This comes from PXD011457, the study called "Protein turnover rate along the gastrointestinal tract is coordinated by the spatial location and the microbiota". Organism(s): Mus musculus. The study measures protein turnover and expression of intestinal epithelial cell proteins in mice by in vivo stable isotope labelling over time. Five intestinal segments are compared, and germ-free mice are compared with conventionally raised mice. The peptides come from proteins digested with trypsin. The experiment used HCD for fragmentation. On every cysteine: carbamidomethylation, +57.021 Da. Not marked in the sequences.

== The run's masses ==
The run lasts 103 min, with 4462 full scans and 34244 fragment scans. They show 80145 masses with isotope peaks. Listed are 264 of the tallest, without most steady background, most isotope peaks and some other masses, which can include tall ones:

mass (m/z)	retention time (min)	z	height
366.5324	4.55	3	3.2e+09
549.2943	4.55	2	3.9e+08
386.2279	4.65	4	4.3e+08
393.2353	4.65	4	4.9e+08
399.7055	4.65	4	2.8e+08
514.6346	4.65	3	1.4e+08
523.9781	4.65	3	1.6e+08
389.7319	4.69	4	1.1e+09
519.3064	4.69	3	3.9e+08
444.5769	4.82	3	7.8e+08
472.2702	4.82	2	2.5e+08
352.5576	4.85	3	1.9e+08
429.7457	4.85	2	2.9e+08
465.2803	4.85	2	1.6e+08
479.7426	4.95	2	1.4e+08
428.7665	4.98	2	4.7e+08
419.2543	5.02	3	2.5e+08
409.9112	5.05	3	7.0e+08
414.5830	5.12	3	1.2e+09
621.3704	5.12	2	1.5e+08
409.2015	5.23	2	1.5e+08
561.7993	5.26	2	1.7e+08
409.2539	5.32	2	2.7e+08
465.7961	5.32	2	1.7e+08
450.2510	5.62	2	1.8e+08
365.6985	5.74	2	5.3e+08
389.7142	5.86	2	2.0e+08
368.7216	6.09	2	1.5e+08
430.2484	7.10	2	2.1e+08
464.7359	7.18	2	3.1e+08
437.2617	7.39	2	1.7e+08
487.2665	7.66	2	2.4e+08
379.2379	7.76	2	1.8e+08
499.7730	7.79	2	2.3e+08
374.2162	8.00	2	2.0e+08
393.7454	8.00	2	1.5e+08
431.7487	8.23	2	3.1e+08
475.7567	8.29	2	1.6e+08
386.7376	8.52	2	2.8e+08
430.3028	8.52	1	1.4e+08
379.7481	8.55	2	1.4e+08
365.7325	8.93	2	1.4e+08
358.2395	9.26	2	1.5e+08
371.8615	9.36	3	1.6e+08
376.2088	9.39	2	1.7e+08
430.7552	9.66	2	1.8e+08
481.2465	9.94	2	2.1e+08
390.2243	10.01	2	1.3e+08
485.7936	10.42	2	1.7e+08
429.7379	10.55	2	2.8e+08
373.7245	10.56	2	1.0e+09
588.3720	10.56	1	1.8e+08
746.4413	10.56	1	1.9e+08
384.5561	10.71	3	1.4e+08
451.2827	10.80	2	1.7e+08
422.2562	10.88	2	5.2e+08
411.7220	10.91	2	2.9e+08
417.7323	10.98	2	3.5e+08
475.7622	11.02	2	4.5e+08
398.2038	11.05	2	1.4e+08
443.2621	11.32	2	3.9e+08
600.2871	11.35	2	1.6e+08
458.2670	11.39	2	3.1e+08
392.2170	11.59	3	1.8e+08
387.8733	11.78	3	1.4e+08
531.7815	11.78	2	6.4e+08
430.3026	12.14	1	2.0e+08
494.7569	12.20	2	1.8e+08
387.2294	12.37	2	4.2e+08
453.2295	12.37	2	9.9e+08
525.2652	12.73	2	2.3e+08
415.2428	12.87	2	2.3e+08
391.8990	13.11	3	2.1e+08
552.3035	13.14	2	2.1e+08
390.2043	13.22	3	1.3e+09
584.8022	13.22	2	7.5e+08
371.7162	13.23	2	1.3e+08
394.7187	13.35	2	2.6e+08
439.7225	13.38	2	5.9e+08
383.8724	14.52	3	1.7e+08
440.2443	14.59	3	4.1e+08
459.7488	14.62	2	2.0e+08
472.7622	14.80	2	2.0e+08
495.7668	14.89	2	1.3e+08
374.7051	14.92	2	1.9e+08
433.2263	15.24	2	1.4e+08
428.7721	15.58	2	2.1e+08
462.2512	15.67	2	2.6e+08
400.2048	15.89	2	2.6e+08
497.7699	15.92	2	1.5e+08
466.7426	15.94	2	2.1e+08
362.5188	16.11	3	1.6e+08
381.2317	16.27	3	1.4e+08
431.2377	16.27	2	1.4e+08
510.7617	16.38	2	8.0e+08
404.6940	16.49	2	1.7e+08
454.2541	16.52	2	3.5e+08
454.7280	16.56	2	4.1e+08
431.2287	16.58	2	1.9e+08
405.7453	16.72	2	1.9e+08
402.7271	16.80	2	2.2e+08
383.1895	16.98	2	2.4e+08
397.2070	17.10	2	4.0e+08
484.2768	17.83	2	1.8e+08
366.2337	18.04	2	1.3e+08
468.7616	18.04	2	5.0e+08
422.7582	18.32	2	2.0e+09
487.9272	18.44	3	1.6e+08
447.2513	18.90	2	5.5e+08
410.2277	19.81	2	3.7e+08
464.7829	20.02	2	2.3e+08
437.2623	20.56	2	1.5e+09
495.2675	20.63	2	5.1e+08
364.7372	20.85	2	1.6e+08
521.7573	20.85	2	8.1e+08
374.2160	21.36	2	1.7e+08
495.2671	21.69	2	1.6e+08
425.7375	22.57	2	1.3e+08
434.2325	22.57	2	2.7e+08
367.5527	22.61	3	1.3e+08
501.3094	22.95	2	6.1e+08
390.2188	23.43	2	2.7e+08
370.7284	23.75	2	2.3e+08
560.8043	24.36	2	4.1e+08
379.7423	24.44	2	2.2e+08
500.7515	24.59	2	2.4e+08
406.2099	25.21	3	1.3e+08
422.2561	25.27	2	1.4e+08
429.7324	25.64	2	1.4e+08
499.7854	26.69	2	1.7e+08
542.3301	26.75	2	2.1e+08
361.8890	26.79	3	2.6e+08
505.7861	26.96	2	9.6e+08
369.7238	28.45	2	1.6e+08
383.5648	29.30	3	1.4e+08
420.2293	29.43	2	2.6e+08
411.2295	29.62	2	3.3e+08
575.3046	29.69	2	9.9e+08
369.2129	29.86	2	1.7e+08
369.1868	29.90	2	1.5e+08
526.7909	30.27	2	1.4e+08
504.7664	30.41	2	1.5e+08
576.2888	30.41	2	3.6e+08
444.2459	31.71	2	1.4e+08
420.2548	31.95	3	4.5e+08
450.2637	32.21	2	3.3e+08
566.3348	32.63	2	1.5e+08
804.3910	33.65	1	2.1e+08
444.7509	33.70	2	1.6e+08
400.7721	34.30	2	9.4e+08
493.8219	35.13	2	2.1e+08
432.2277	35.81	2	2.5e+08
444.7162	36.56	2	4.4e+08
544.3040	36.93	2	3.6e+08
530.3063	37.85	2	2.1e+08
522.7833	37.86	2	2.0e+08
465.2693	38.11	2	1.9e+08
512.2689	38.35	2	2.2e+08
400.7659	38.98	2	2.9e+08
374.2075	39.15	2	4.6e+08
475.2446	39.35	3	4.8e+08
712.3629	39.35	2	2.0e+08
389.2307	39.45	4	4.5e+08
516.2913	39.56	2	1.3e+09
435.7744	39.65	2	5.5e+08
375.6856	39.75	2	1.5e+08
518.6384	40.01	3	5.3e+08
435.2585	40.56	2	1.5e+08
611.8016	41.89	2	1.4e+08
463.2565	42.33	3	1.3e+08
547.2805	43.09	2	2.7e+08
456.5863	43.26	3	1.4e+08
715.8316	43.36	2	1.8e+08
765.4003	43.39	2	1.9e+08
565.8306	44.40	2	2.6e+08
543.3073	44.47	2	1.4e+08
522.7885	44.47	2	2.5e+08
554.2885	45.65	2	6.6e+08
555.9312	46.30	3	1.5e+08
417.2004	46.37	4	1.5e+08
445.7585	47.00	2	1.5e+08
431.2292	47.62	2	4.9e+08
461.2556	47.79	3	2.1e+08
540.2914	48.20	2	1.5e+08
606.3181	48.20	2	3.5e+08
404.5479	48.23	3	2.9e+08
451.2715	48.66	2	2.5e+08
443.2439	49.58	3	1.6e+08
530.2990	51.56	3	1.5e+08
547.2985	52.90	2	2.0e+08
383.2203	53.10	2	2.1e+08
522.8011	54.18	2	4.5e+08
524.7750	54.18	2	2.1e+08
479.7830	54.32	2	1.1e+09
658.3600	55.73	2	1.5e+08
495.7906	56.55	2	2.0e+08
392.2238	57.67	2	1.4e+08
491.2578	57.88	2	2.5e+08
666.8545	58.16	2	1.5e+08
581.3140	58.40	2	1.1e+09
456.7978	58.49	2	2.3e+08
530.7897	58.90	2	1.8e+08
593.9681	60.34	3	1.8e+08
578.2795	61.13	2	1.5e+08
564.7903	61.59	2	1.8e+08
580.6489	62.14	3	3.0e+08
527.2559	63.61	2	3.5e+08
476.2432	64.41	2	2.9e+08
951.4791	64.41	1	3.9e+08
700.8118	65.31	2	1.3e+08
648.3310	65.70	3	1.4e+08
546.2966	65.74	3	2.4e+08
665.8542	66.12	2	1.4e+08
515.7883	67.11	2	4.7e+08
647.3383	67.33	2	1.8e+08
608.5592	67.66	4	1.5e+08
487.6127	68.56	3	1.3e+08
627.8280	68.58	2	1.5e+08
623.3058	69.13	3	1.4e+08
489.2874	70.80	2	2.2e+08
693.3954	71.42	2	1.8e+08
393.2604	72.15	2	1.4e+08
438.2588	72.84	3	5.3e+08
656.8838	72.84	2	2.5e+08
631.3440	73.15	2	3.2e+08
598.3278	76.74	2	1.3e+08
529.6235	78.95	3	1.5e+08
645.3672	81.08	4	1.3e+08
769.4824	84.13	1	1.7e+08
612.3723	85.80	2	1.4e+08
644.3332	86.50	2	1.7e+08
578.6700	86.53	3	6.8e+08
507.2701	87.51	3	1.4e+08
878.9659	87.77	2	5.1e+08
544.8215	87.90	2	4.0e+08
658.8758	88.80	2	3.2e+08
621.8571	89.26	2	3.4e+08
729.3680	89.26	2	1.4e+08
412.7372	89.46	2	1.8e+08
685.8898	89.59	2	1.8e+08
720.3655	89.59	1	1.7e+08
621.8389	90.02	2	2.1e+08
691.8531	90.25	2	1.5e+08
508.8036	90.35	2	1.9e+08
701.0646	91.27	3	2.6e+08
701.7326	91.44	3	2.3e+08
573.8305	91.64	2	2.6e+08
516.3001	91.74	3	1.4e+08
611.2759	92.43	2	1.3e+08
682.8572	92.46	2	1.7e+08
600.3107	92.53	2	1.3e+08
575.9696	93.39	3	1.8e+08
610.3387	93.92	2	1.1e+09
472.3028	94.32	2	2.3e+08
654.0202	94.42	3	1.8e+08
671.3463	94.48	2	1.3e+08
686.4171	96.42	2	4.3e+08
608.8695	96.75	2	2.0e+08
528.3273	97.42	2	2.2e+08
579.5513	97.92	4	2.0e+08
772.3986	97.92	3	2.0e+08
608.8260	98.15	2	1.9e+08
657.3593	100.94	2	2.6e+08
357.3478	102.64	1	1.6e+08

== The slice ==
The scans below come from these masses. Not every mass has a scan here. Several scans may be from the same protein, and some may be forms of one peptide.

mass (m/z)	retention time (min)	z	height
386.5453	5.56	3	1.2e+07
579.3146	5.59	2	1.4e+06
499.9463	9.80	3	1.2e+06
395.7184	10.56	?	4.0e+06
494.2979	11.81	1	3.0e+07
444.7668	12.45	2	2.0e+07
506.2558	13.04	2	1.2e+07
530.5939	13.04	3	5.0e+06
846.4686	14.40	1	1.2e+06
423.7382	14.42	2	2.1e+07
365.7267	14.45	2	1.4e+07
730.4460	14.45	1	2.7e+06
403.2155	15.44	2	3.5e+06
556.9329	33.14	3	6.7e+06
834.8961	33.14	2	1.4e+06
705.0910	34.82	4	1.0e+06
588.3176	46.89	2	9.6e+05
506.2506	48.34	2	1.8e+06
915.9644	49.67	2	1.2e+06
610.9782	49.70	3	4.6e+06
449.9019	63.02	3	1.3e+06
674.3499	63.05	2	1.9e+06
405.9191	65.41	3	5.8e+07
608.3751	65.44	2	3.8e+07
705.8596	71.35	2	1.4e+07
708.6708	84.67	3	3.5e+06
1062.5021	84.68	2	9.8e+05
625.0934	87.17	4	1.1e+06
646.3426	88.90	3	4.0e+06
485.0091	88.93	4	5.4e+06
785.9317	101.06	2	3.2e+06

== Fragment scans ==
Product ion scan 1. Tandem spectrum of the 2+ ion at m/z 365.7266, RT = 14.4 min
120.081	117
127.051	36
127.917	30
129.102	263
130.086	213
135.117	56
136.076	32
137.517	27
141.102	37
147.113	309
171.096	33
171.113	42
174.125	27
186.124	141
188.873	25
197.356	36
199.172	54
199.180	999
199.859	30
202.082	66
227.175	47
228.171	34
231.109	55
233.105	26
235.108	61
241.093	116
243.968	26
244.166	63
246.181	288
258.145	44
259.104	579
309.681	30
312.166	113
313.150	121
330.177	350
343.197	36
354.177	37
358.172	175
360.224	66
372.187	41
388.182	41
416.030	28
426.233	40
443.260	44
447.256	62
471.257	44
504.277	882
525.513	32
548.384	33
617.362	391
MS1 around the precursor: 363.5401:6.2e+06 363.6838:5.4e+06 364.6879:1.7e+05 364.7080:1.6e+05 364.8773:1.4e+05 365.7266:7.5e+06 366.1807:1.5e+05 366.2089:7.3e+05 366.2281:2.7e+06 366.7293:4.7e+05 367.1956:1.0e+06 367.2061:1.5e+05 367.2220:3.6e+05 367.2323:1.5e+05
What each peak is: 147.11 is y1 | 246.18 is y2 | 360.22 is y3 | 447.26 is y4 | 504.28 is y5 | 617.36 is y6 | 227.18 is b2 | 129.10 is y1-H2O | 130.09 is y1-NH3 | 228.17 is y2-H2O | 343.20 is y3-NH3 | 199.18 is a2 | 171.11 is int(IG) | 202.08 is int(SN) | 241.09 is int(GSN-H2O) | 258.15 is int(IGS) | 259.10 is int(GSN) | 358.17 is int(GSNV) | 372.19 is int(IGSN)
Potential peptides:
1. IIGSNVK, probability 0.98

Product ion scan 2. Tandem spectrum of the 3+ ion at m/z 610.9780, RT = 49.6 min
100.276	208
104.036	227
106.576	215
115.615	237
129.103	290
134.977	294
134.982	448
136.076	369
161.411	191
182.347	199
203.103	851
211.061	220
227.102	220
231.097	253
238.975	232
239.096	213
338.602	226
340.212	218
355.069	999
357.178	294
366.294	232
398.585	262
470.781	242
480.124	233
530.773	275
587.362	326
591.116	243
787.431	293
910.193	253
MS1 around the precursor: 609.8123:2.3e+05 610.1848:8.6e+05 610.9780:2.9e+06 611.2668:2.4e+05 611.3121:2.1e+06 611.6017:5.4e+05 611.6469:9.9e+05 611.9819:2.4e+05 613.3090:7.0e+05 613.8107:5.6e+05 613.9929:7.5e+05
What each peak is: 587.36 is y5 | 787.43 is y7 | 530.77 is y10++ | 231.10 is b2 | 129.10 is y1-H2O | 203.10 is a2 | 357.18 is int(QDL)
Potential peptides:
1. TEQDLALGTDAEGQRVK, probability 0.90

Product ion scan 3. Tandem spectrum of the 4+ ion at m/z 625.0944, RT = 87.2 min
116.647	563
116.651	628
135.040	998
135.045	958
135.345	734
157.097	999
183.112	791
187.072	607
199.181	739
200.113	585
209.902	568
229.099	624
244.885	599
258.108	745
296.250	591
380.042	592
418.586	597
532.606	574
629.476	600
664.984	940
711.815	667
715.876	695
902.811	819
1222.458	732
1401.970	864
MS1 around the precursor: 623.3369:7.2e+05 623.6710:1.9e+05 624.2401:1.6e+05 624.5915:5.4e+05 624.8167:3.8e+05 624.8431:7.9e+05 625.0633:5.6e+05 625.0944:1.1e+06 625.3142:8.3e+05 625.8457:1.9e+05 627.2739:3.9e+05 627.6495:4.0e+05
What each peak is: none
Potential peptides: no peptide assigned

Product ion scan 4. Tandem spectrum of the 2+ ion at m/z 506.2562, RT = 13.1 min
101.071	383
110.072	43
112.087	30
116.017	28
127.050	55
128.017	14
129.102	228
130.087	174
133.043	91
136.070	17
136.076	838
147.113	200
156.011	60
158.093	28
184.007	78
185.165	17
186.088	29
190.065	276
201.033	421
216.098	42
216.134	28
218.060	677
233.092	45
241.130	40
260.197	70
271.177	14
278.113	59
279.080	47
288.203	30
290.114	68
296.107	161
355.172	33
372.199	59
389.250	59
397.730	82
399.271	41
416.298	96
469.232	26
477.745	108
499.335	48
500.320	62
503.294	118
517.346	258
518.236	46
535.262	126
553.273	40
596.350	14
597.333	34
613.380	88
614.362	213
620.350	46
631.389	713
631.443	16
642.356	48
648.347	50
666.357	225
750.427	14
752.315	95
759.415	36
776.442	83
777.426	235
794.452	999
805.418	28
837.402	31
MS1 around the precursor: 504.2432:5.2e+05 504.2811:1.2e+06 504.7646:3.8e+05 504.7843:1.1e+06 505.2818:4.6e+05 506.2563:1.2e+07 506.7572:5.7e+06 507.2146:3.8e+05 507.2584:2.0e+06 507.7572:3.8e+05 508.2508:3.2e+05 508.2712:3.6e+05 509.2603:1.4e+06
What each peak is: 147.11 is y1 | 260.20 is y2 | 416.30 is y3 | 517.35 is y4 | 631.39 is y5 | 794.45 is y6 | 397.73 is y6++ | 477.75 is y7++ | 218.06 is b2 | 752.32 is b6 | 129.10 is y1-H2O | 130.09 is y1-NH3 | 399.27 is y3-NH3 | 499.34 is y4-H2O | 500.32 is y4-NH3 | 613.38 is y5-H2O | 614.36 is y5-NH3 | 776.44 is y6-H2O | 777.43 is y6-NH3 | 469.23 is y7-NH3++ | 190.07 is a2 | 216.10 is int(NT) | 278.11 is int(YN) | 372.20 is int(NTR) | 535.26 is int(YNTR) | 112.09 is Imm-R-NH3 | 133.04 is Imm-C(cam) | 136.08 is Imm-Y
Potential peptides:
1. GCYNTRLK, probability 0.99

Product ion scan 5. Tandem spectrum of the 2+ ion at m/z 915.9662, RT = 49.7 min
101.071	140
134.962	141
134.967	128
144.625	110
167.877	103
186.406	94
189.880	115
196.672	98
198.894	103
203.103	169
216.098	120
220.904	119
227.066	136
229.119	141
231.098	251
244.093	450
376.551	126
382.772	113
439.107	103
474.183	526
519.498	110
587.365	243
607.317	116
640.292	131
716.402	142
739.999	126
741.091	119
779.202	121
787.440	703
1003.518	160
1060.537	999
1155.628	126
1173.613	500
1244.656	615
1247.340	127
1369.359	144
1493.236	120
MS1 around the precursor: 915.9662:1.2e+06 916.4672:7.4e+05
Same neutral mass as scan 2, in a different charge state and at about the same time. Shared peaks include scan 2's b2, y5 and y7.
What each peak is: 587.37 is y5 | 716.40 is y6 | 787.44 is y7 | 1003.52 is y9 | 1060.54 is y10 | 1173.61 is y11 | 1244.66 is y12 | 231.10 is b2 | 474.18 is b4 | 1155.63 is y11-H2O | 640.29 is b6-H2O | 203.10 is a2 | 216.10 is int(QD-CO) | 229.12 is int(DL) | 244.09 is int(QD) | 101.07 is Imm-Q
Potential peptides:
1. TEQDLALGTDAEGQRVK, probability 0.99

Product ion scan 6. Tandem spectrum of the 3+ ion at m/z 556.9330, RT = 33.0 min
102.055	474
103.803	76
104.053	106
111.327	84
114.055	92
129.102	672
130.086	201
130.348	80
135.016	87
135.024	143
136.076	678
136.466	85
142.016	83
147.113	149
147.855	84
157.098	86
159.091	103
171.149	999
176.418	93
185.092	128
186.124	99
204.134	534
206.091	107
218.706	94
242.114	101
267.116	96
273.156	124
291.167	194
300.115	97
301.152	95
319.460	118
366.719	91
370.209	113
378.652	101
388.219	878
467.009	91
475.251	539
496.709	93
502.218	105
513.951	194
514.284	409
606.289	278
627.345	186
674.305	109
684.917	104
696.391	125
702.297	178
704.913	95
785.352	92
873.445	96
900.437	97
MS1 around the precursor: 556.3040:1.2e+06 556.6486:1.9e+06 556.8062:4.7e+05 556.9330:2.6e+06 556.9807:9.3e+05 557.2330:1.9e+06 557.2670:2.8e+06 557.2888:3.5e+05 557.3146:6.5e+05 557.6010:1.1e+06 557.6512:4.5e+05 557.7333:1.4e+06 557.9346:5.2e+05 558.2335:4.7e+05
What each peak is: 147.11 is y1 | 204.13 is y2 | 291.17 is y3 | 388.22 is y4 | 475.25 is y5 | 606.29 is y6 | 900.44 is b8 | 129.10 is y1-H2O | 130.09 is y1-NH3 | 186.12 is y2-H2O | 273.16 is y3-H2O | 370.21 is y4-H2O | 171.15 is a2 | 157.10 is int(SP-CO) | 185.09 is int(SP) | 242.11 is int(PSG) | 502.22 is int(CRAN) | 102.06 is Imm-E | 104.05 is Imm-M | 136.08 is Imm-Y
Potential peptides:
1. VVCRANAEYMSPSGK, probability 0.99

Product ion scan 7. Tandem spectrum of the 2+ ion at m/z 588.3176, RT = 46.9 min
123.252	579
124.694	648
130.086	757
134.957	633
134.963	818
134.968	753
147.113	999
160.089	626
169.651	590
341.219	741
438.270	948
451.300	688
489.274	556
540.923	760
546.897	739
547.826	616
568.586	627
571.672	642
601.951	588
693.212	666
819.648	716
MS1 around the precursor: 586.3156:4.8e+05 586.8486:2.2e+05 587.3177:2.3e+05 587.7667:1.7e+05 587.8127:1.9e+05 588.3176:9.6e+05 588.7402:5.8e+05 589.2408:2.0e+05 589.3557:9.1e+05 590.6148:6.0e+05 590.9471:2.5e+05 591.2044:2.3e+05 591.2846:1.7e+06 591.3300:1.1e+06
What each peak is: none
Potential peptides: not identified

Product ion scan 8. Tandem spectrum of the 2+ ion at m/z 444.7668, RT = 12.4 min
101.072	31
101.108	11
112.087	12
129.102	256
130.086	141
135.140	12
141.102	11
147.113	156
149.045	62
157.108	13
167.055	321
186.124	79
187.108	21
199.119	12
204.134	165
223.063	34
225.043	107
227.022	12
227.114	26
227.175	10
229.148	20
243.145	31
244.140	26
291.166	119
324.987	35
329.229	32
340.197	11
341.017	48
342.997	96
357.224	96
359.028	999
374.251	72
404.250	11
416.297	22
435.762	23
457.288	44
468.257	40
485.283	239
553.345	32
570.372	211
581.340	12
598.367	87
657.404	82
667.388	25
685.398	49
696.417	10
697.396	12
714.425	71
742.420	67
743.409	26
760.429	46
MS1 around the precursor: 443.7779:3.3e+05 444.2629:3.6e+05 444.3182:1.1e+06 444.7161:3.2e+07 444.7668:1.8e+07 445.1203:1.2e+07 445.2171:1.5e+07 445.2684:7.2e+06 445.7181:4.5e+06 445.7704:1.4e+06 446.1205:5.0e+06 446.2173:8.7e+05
What each peak is: 147.11 is y1 | 204.13 is y2 | 291.17 is y3 | 404.25 is y4 | 244.14 is b2 | 357.22 is b3 | 485.28 is b4 | 243.15 is b4++ | 598.37 is b5 | 685.40 is b6 | 742.42 is b7 | 129.10 is y1-H2O | 130.09 is y1-NH3 | 186.12 is y2-H2O | 187.11 is y2-NH3 | 227.11 is b2-NH3 | 340.20 is b3-NH3 | 468.26 is b4-NH3 | 581.34 is b5-NH3 | 667.39 is b6-H2O | 329.23 is a3 | 457.29 is a4 | 570.37 is a5 | 657.40 is a6 | 714.43 is a7 | 435.76 is p-H2O++ | 101.07 is Imm-Q | 101.11 is Imm-K | 112.09 is Imm-R-NH3
Potential peptides:
1. RSLQLSGK, probability 0.99

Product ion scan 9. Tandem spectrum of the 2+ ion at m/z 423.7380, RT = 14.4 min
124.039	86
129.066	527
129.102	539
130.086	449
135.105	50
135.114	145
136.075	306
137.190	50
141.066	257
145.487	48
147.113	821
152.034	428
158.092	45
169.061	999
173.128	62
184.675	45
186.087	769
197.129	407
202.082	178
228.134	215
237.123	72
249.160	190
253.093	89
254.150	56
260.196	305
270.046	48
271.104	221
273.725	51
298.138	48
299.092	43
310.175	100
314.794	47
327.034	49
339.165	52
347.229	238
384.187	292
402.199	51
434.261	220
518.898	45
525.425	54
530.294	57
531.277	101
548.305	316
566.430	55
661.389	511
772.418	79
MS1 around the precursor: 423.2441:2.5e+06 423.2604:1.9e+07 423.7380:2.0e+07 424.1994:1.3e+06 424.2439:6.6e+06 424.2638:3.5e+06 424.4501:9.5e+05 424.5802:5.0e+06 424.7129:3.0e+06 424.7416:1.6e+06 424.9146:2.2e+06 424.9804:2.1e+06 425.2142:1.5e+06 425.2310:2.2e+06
What each peak is: 147.11 is y1 | 260.20 is y2 | 347.23 is y3 | 434.26 is y4 | 548.31 is y5 | 661.39 is y6 | 186.09 is b2 | 129.10 is y1-H2O | 130.09 is y1-NH3 | 530.29 is y5-H2O | 531.28 is y5-NH3 | 772.42 is y7-NH3 | 169.06 is b2-NH3 | 158.09 is a2 | 202.08 is int(NS) | 228.13 is int(IN) | 402.20 is int(INSS)
Potential peptides:
1. GQINSSIK, probability 0.99

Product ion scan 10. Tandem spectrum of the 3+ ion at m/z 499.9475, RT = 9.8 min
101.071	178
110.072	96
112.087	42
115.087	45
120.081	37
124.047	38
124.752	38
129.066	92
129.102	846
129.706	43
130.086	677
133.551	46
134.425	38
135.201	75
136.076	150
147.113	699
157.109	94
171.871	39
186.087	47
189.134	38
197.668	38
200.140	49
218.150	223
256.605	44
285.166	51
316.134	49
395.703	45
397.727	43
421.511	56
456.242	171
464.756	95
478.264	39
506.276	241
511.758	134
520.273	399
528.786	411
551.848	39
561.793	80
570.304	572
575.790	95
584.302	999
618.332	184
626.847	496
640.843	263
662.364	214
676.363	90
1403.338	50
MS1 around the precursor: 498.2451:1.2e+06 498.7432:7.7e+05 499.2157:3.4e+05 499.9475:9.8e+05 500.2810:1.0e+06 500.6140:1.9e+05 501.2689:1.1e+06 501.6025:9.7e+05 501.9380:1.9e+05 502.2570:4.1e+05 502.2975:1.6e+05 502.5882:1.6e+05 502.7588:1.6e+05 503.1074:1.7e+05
What each peak is: 147.11 is y1 | 218.15 is y2 | 285.17 is b2 | 456.24 is b8++ | 520.27 is b9++ | 584.30 is b10++ | 640.84 is b11++ | 676.36 is b12++ | 129.10 is y1-H2O | 130.09 is y1-NH3 | 200.14 is y2-H2O | 662.36 is y12-H2O++ | 511.76 is b9-NH3++ | 575.79 is b10-NH3++ | 186.09 is int(QG) | 101.07 is Imm-Q | 112.09 is Imm-R-NH3
Potential peptides:
1. RQVGREQGQQLAK, probability 0.99

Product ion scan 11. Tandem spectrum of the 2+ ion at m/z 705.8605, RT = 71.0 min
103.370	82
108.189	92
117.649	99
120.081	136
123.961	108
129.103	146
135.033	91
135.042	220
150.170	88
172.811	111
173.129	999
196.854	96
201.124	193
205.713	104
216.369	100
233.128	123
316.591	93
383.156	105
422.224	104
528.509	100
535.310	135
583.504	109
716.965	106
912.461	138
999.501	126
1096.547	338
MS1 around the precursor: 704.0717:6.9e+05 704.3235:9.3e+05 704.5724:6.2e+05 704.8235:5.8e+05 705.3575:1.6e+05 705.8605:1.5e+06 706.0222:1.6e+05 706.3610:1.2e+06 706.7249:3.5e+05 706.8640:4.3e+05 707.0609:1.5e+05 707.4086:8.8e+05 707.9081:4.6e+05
What each peak is: 422.22 is y4 | 535.31 is y5 | 912.46 is y8 | 999.50 is y9 | 1096.55 is y10 | 201.12 is b2 | 129.10 is y1-H2O | 173.13 is a2 | 120.08 is Imm-F
Potential peptides:
1. SLNPSTEFISSTK, probability 0.99

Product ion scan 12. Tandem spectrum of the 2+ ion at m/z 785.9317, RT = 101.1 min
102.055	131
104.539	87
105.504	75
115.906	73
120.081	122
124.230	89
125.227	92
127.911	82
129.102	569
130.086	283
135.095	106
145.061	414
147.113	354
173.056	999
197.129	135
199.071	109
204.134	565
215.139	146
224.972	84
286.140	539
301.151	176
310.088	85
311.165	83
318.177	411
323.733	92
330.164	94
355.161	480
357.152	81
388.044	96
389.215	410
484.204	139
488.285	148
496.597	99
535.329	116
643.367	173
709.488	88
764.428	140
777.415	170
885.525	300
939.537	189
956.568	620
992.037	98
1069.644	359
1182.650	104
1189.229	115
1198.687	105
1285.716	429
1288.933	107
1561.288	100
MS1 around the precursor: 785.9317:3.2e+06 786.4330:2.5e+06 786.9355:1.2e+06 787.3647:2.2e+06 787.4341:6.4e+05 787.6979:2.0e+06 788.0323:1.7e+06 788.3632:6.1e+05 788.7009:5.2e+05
What each peak is: 147.11 is y1 | 204.13 is y2 | 318.18 is y3 | 389.22 is y4 | 488.29 is y5 | 885.53 is y8 | 956.57 is y9 | 1069.64 is y10 | 535.33 is y10++ | 1198.69 is y11 | 1285.72 is y12 | 643.37 is y12++ | 173.06 is b1 | 286.14 is b2 | 1182.65 is b10 | 129.10 is y1-H2O | 130.09 is y1-NH3 | 301.15 is y3-NH3 | 939.54 is y9-NH3 | 355.16 is b3-H2O | 484.20 is b4-H2O | 145.06 is a1 | 777.42 is p-NH3++ | 330.16 is int(LSE) | 102.06 is Imm-E
Potential peptides:
1. (+43.01)-ELSEIAQRIVANGK, probability 0.90

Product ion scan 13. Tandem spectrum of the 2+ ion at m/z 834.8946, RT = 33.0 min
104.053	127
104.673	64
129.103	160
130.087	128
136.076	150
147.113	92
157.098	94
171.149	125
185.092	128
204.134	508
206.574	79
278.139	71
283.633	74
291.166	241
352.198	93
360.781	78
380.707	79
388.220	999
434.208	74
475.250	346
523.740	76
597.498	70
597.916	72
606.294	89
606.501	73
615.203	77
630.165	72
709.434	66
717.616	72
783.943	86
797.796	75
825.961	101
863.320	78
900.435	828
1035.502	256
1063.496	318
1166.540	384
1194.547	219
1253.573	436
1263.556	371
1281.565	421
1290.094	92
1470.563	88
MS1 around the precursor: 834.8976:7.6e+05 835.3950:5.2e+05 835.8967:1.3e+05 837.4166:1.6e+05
Same neutral mass as scan 6, at another charge and at about the same time. The peaks in common include scan 6's b8, y1, y2, y3, y4, y5 and y6.
What each peak is: 147.11 is y1 | 204.13 is y2 | 291.17 is y3 | 388.22 is y4 | 475.25 is y5 | 606.29 is y6 | 900.44 is b8 | 1063.50 is b9 | 1194.55 is b10 | 1281.57 is b11 | 129.10 is y1-H2O | 130.09 is y1-NH3 | 523.74 is b9-NH3++ | 1263.56 is b11-H2O | 171.15 is a2 | 1035.50 is a9 | 1166.54 is a10 | 1253.57 is a11 | 157.10 is int(SP-CO) | 185.09 is int(SP) | 104.05 is Imm-M | 136.08 is Imm-Y
Potential peptides:
1. VVCRANAEYMSPSGK, probability 0.99

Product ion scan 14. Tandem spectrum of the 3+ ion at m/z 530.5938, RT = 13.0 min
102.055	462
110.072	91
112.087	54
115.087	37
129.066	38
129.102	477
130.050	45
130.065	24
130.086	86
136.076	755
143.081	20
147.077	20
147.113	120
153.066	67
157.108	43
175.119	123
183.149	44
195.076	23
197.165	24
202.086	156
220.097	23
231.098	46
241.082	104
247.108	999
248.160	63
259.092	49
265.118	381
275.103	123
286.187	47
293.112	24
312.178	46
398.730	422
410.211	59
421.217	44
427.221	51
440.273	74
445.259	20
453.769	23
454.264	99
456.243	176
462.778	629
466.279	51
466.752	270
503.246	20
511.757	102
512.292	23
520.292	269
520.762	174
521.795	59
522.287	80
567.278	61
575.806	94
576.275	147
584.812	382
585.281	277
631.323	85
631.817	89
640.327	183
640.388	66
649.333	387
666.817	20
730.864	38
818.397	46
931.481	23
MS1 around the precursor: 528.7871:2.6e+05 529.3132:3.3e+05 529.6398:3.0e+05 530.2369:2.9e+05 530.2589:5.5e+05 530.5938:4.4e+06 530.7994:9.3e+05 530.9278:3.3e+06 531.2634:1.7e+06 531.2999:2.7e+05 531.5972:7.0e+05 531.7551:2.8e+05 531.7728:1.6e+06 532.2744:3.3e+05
What each peak is: 147.11 is y1 | 440.27 is y3 | 640.39 is y5 | 462.78 is y8++ | 520.29 is y9++ | 584.81 is y10++ | 649.33 is y11++ | 730.86 is y12++ | 293.11 is b2 | 129.10 is y1-H2O | 130.09 is y1-NH3 | 286.19 is y2-NH3 | 453.77 is y8-H2O++ | 454.26 is y8-NH3++ | 575.81 is y10-H2O++ | 640.33 is y11-H2O++ | 275.10 is b2-H2O | 102.06 is a1 | 265.12 is a2 | 129.07 is int(GA) | 231.10 is int(EE-CO) | 241.08 is int(EE-H2O) | 259.09 is int(EE) | 110.07 is Imm-H | 112.09 is Imm-R-NH3 | 136.08 is Imm-Y
Potential peptides:
1. EYEEDGARSIHRK, probability 0.90

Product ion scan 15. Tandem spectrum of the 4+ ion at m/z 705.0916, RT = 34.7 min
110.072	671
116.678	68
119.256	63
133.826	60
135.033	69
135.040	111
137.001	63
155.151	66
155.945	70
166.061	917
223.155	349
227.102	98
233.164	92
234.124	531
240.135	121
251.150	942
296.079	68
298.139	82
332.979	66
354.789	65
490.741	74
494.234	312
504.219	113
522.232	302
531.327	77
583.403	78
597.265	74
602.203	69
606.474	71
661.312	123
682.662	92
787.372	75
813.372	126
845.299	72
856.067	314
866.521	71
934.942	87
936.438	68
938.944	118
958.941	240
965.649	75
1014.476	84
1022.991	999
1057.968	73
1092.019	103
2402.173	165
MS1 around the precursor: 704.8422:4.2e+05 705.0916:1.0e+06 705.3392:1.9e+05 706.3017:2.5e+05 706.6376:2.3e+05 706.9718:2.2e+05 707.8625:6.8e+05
What each peak is: 531.33 is y4 | 661.31 is y10++ | 522.23 is y12+++ | 938.94 is y15++ | 1022.99 is y17++ | 856.07 is y22+++ | 251.15 is b2 | 1014.48 is y17-NH3++ | 223.16 is a2 | 227.10 is int(PE) | 240.14 is int(PAA) | 298.14 is int(PEA) | 110.07 is Imm-H
Potential peptides:
1. IHPEASHPAAIQQDSCEEREVREK with an M+1 precursor, probability 0.90

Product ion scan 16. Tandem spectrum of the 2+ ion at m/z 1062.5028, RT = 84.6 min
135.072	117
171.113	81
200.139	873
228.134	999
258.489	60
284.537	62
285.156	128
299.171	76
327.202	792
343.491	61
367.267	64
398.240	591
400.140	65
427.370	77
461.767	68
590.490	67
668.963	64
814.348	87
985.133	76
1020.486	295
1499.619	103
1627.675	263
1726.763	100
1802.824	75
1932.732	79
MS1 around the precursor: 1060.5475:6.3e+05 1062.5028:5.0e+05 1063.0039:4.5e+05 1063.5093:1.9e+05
What each peak is: 1020.49 is y9 | 1499.62 is y13 | 1627.68 is y15 | 814.35 is y15++ | 1726.76 is y16 | 228.13 is b2 | 327.20 is b3 | 398.24 is b4 | 200.14 is a2 | 171.11 is int(VA) | 285.16 is int(VGAG) | 299.17 is int(AVGA)
Potential peptides:
1. NIVAVGAGFCDGLRCGDNTK, probability 0.90

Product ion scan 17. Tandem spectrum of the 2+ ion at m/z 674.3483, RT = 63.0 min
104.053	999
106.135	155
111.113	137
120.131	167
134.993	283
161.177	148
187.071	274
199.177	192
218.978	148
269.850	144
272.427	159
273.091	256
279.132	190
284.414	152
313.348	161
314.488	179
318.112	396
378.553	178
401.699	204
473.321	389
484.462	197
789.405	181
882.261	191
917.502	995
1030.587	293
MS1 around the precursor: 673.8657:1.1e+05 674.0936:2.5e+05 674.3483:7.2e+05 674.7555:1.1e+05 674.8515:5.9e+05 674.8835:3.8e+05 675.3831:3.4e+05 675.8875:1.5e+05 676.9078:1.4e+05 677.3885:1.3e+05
What each peak is: 473.32 is y4 | 917.50 is y8 | 1030.59 is y9 | 187.07 is b2 | 318.11 is b3 | 104.05 is Imm-M
Potential peptides:
1. DAMITVEDGIRK, probability 0.90

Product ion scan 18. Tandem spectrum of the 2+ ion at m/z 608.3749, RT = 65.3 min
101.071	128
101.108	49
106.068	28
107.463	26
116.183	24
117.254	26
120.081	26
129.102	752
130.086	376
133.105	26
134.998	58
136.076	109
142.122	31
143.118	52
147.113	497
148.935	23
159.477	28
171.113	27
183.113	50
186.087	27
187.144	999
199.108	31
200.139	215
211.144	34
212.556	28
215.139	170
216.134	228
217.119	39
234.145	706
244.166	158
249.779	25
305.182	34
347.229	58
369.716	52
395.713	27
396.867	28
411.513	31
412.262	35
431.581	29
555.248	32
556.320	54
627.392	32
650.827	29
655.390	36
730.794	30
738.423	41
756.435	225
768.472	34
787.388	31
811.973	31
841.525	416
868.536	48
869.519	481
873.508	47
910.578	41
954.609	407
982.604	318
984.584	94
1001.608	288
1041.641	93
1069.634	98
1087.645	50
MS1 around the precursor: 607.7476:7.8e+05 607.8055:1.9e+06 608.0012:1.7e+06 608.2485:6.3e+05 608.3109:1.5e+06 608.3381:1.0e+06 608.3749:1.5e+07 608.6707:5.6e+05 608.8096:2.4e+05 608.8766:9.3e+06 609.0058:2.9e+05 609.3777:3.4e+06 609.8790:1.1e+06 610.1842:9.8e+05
What each peak is: 147.11 is y1 | 234.15 is y2 | 347.23 is y3 | 1001.61 is y9 | 215.14 is b2 | 556.32 is b5 | 756.44 is b7 | 869.52 is b8 | 982.60 is b9 | 1069.63 is b10 | 129.10 is y1-H2O | 130.09 is y1-NH3 | 216.13 is y2-H2O | 217.12 is y2-NH3 | 984.58 is y9-NH3 | 738.42 is b7-H2O | 369.72 is b7-H2O++ | 187.14 is a2 | 244.17 is a3 | 841.53 is a8 | 954.61 is a9 | 1041.64 is a10 | 143.12 is int(LG-CO) | 171.11 is int(LG) | 186.09 is int(GQ) | 101.07 is Imm-Q | 101.11 is Imm-K
Potential peptides:
1. TLGQRLSLLSK, probability 0.99

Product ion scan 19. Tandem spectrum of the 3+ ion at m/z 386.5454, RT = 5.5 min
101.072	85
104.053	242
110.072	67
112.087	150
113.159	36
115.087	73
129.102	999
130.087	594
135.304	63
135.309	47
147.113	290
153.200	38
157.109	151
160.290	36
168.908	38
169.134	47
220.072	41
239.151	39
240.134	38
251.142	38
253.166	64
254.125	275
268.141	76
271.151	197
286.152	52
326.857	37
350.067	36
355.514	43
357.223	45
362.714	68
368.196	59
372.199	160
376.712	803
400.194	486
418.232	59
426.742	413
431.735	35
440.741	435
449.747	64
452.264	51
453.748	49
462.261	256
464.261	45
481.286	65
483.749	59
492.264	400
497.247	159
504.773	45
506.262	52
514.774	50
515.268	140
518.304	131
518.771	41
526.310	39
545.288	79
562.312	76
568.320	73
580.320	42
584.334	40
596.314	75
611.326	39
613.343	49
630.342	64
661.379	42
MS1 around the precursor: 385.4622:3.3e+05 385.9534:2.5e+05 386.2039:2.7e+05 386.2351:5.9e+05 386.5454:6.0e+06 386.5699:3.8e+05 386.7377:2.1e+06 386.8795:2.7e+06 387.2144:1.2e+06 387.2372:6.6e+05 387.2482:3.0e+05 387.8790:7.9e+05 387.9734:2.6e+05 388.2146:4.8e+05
What each peak is: 147.11 is y1 | 562.31 is y4 | 661.38 is y5 | 271.15 is b2 | 400.19 is b3 | 497.25 is b4 | 596.31 is b5 | 376.71 is b6++ | 440.74 is b7++ | 506.26 is b8++ | 129.10 is y1-H2O | 130.09 is y1-NH3 | 545.29 is y4-NH3 | 254.13 is b2-NH3 | 368.20 is b6-NH3++ | 431.74 is b7-H2O++ | 372.20 is a3 | 568.32 is a5 | 268.14 is int(RE-H2O) | 286.15 is int(RE) | 481.29 is int(PVRQ) | 101.07 is Imm-Q | 104.05 is Imm-M | 112.09 is Imm-R-NH3
Potential peptides:
1. NREPVRQMK, probability 0.99

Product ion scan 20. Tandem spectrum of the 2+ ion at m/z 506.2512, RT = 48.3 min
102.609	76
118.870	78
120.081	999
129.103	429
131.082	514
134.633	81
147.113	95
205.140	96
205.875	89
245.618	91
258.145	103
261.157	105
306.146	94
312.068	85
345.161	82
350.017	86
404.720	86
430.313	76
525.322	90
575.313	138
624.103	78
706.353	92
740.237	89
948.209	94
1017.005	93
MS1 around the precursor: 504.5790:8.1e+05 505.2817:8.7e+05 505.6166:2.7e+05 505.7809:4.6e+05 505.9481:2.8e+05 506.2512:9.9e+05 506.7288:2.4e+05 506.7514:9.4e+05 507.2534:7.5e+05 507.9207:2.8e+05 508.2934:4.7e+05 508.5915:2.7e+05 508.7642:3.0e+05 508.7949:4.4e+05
What each peak is: 147.11 is y1 | 261.16 is y2 | 575.31 is y5 | 706.35 is y6 | 306.15 is b3 | 129.10 is y1-H2O | 131.08 is a2 | 120.08 is Imm-F
Potential peptides:
1. SAFMNSLNK, probability 0.98

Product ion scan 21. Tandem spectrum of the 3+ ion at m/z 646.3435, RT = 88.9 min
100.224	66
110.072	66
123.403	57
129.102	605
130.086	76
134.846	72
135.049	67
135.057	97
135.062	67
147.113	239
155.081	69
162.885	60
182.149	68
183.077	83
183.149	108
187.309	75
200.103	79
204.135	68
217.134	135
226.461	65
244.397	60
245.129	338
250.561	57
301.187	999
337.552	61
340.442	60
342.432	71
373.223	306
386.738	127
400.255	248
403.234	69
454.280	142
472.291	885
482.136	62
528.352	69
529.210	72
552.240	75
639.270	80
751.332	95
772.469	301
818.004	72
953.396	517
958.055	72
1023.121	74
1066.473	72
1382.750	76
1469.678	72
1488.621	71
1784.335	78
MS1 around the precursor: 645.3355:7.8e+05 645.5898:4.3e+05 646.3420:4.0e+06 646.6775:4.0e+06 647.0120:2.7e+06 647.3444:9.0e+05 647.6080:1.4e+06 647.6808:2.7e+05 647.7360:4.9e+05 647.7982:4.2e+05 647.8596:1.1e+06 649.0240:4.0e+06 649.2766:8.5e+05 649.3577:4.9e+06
What each peak is: 147.11 is y1 | 204.14 is y2 | 301.19 is y3 | 400.26 is y4 | 528.35 is y5 | 772.47 is y7 | 386.74 is y7++ | 200.10 is b2 | 751.33 is b7 | 953.40 is b9 | 1066.47 is b10 | 129.10 is y1-H2O | 130.09 is y1-NH3 | 183.08 is b2-NH3 | 155.08 is int(PG) | 217.13 is int(PF-CO) | 245.13 is int(PF) | 373.22 is int(PFK) | 472.29 is int(VPFK) | 110.07 is Imm-H
Potential peptides:
1. AQDEGHLSDIVPFKVPGK, probability 0.99

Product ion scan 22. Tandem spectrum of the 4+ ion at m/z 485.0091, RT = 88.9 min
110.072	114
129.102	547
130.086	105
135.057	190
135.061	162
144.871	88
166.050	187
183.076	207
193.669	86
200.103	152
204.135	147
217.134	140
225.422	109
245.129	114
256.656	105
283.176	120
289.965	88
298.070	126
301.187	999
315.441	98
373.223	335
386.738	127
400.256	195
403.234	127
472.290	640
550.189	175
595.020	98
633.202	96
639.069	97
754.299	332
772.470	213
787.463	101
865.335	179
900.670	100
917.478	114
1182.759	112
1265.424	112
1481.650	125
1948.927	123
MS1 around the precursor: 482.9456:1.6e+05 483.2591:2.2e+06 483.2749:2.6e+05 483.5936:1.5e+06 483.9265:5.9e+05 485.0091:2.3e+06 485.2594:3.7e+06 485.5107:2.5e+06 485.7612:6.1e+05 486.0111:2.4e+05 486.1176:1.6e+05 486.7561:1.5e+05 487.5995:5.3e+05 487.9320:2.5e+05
Same neutral mass as scan 21, in a different charge state and at about the same time. Shared peaks include scan 21's b2, y2, y3, y4, y7 and y7++.
What each peak is: 204.14 is y2 | 301.19 is y3 | 400.26 is y4 | 772.47 is y7 | 386.74 is y7++ | 200.10 is b2 | 129.10 is y1-H2O | 130.09 is y1-NH3 | 283.18 is y3-H2O | 183.08 is b2-NH3 | 373.22 is int(PFK) | 472.29 is int(VPFK) | 110.07 is Imm-H
Potential peptides:
1. AQDEGHLSDIVPFKVPGK, probability 0.90

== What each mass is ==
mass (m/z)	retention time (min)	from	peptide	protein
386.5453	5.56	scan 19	NREPVRQMK	Stxbp3
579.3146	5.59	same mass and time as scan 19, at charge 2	NREPVRQMK	Stxbp3
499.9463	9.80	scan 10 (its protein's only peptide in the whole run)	RQVGREQGQQLAK	Rab15 (rests on one peptide)
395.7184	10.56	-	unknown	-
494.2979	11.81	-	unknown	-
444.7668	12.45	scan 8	RSLQLSGK	Nomo1
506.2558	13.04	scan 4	GCYNTRLK	Ddx1
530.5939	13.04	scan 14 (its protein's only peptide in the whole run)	EYEEDGARSIHRK	Actr1a (rests on one peptide)
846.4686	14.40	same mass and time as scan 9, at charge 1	GQINSSIK	Serpinb5
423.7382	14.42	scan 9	GQINSSIK	Serpinb5
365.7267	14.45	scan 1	IIGSNVK	Gpd1l (or a close relative)
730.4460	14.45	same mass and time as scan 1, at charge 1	IIGSNVK	Gpd1l (or a close relative)
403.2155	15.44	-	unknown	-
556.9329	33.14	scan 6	VVCRANAEYMSPSGK	Mtx2
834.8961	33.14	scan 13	VVCRANAEYMSPSGK	Mtx2
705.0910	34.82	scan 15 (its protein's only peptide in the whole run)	IHPEASHPAAIQQDSCEEREVREK with an M+1 precursor	Niban1 (rests on one peptide)
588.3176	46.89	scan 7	unknown	-
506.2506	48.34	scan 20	SAFMNSLNK	Trim31
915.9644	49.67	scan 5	TEQDLALGTDAEGQRVK	Stxbp3
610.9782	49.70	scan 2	TEQDLALGTDAEGQRVK	Stxbp3
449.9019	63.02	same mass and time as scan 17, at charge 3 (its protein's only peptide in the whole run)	DAMITVEDGIRK	Eps8 (rests on one peptide)
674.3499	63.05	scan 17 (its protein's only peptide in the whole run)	DAMITVEDGIRK	Eps8 (rests on one peptide)
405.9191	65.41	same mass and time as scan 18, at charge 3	TLGQRLSLLSK	Hadhb
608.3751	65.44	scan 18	TLGQRLSLLSK	Hadhb
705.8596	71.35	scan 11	SLNPSTEFISSTK	Serpinb5
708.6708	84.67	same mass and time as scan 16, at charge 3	NIVAVGAGFCDGLRCGDNTK	Gpd1l
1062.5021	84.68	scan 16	NIVAVGAGFCDGLRCGDNTK	Gpd1l
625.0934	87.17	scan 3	unknown	-
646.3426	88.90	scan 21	AQDEGHLSDIVPFKVPGK	Hadhb
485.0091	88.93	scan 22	AQDEGHLSDIVPFKVPGK	Hadhb
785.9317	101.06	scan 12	(+43.01)-ELSEIAQRIVANGK	Aldob

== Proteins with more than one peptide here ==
- Scans 1 and 16: 2 peptides of Glycerol-3-phosphate dehydrogenase 1-like protein (Gpd1l, Q3ULJ0). These scans cover residues 23-29 and 207-226 of its 351 residues. 1 of the peptides could also come from a close relative.
- Scans 2, 5 and 19: 2 peptides of Syntaxin-binding protein 3 (Stxbp3, Q60770). These scans cover residues 68-76 and 368-384 of its 592 residues.
- Scans 9 and 11: 2 peptides of Serpin B5 (Serpinb5, P70124). These scans cover residues 97-109 and 130-137 of its 375 residues.
- Scans 18, 21 and 22: 2 peptides of Trifunctional enzyme subunit beta, mitochondrial (Hadhb, Q99JY0). These scans cover residues 192-202 and 256-273 of its 475 residues.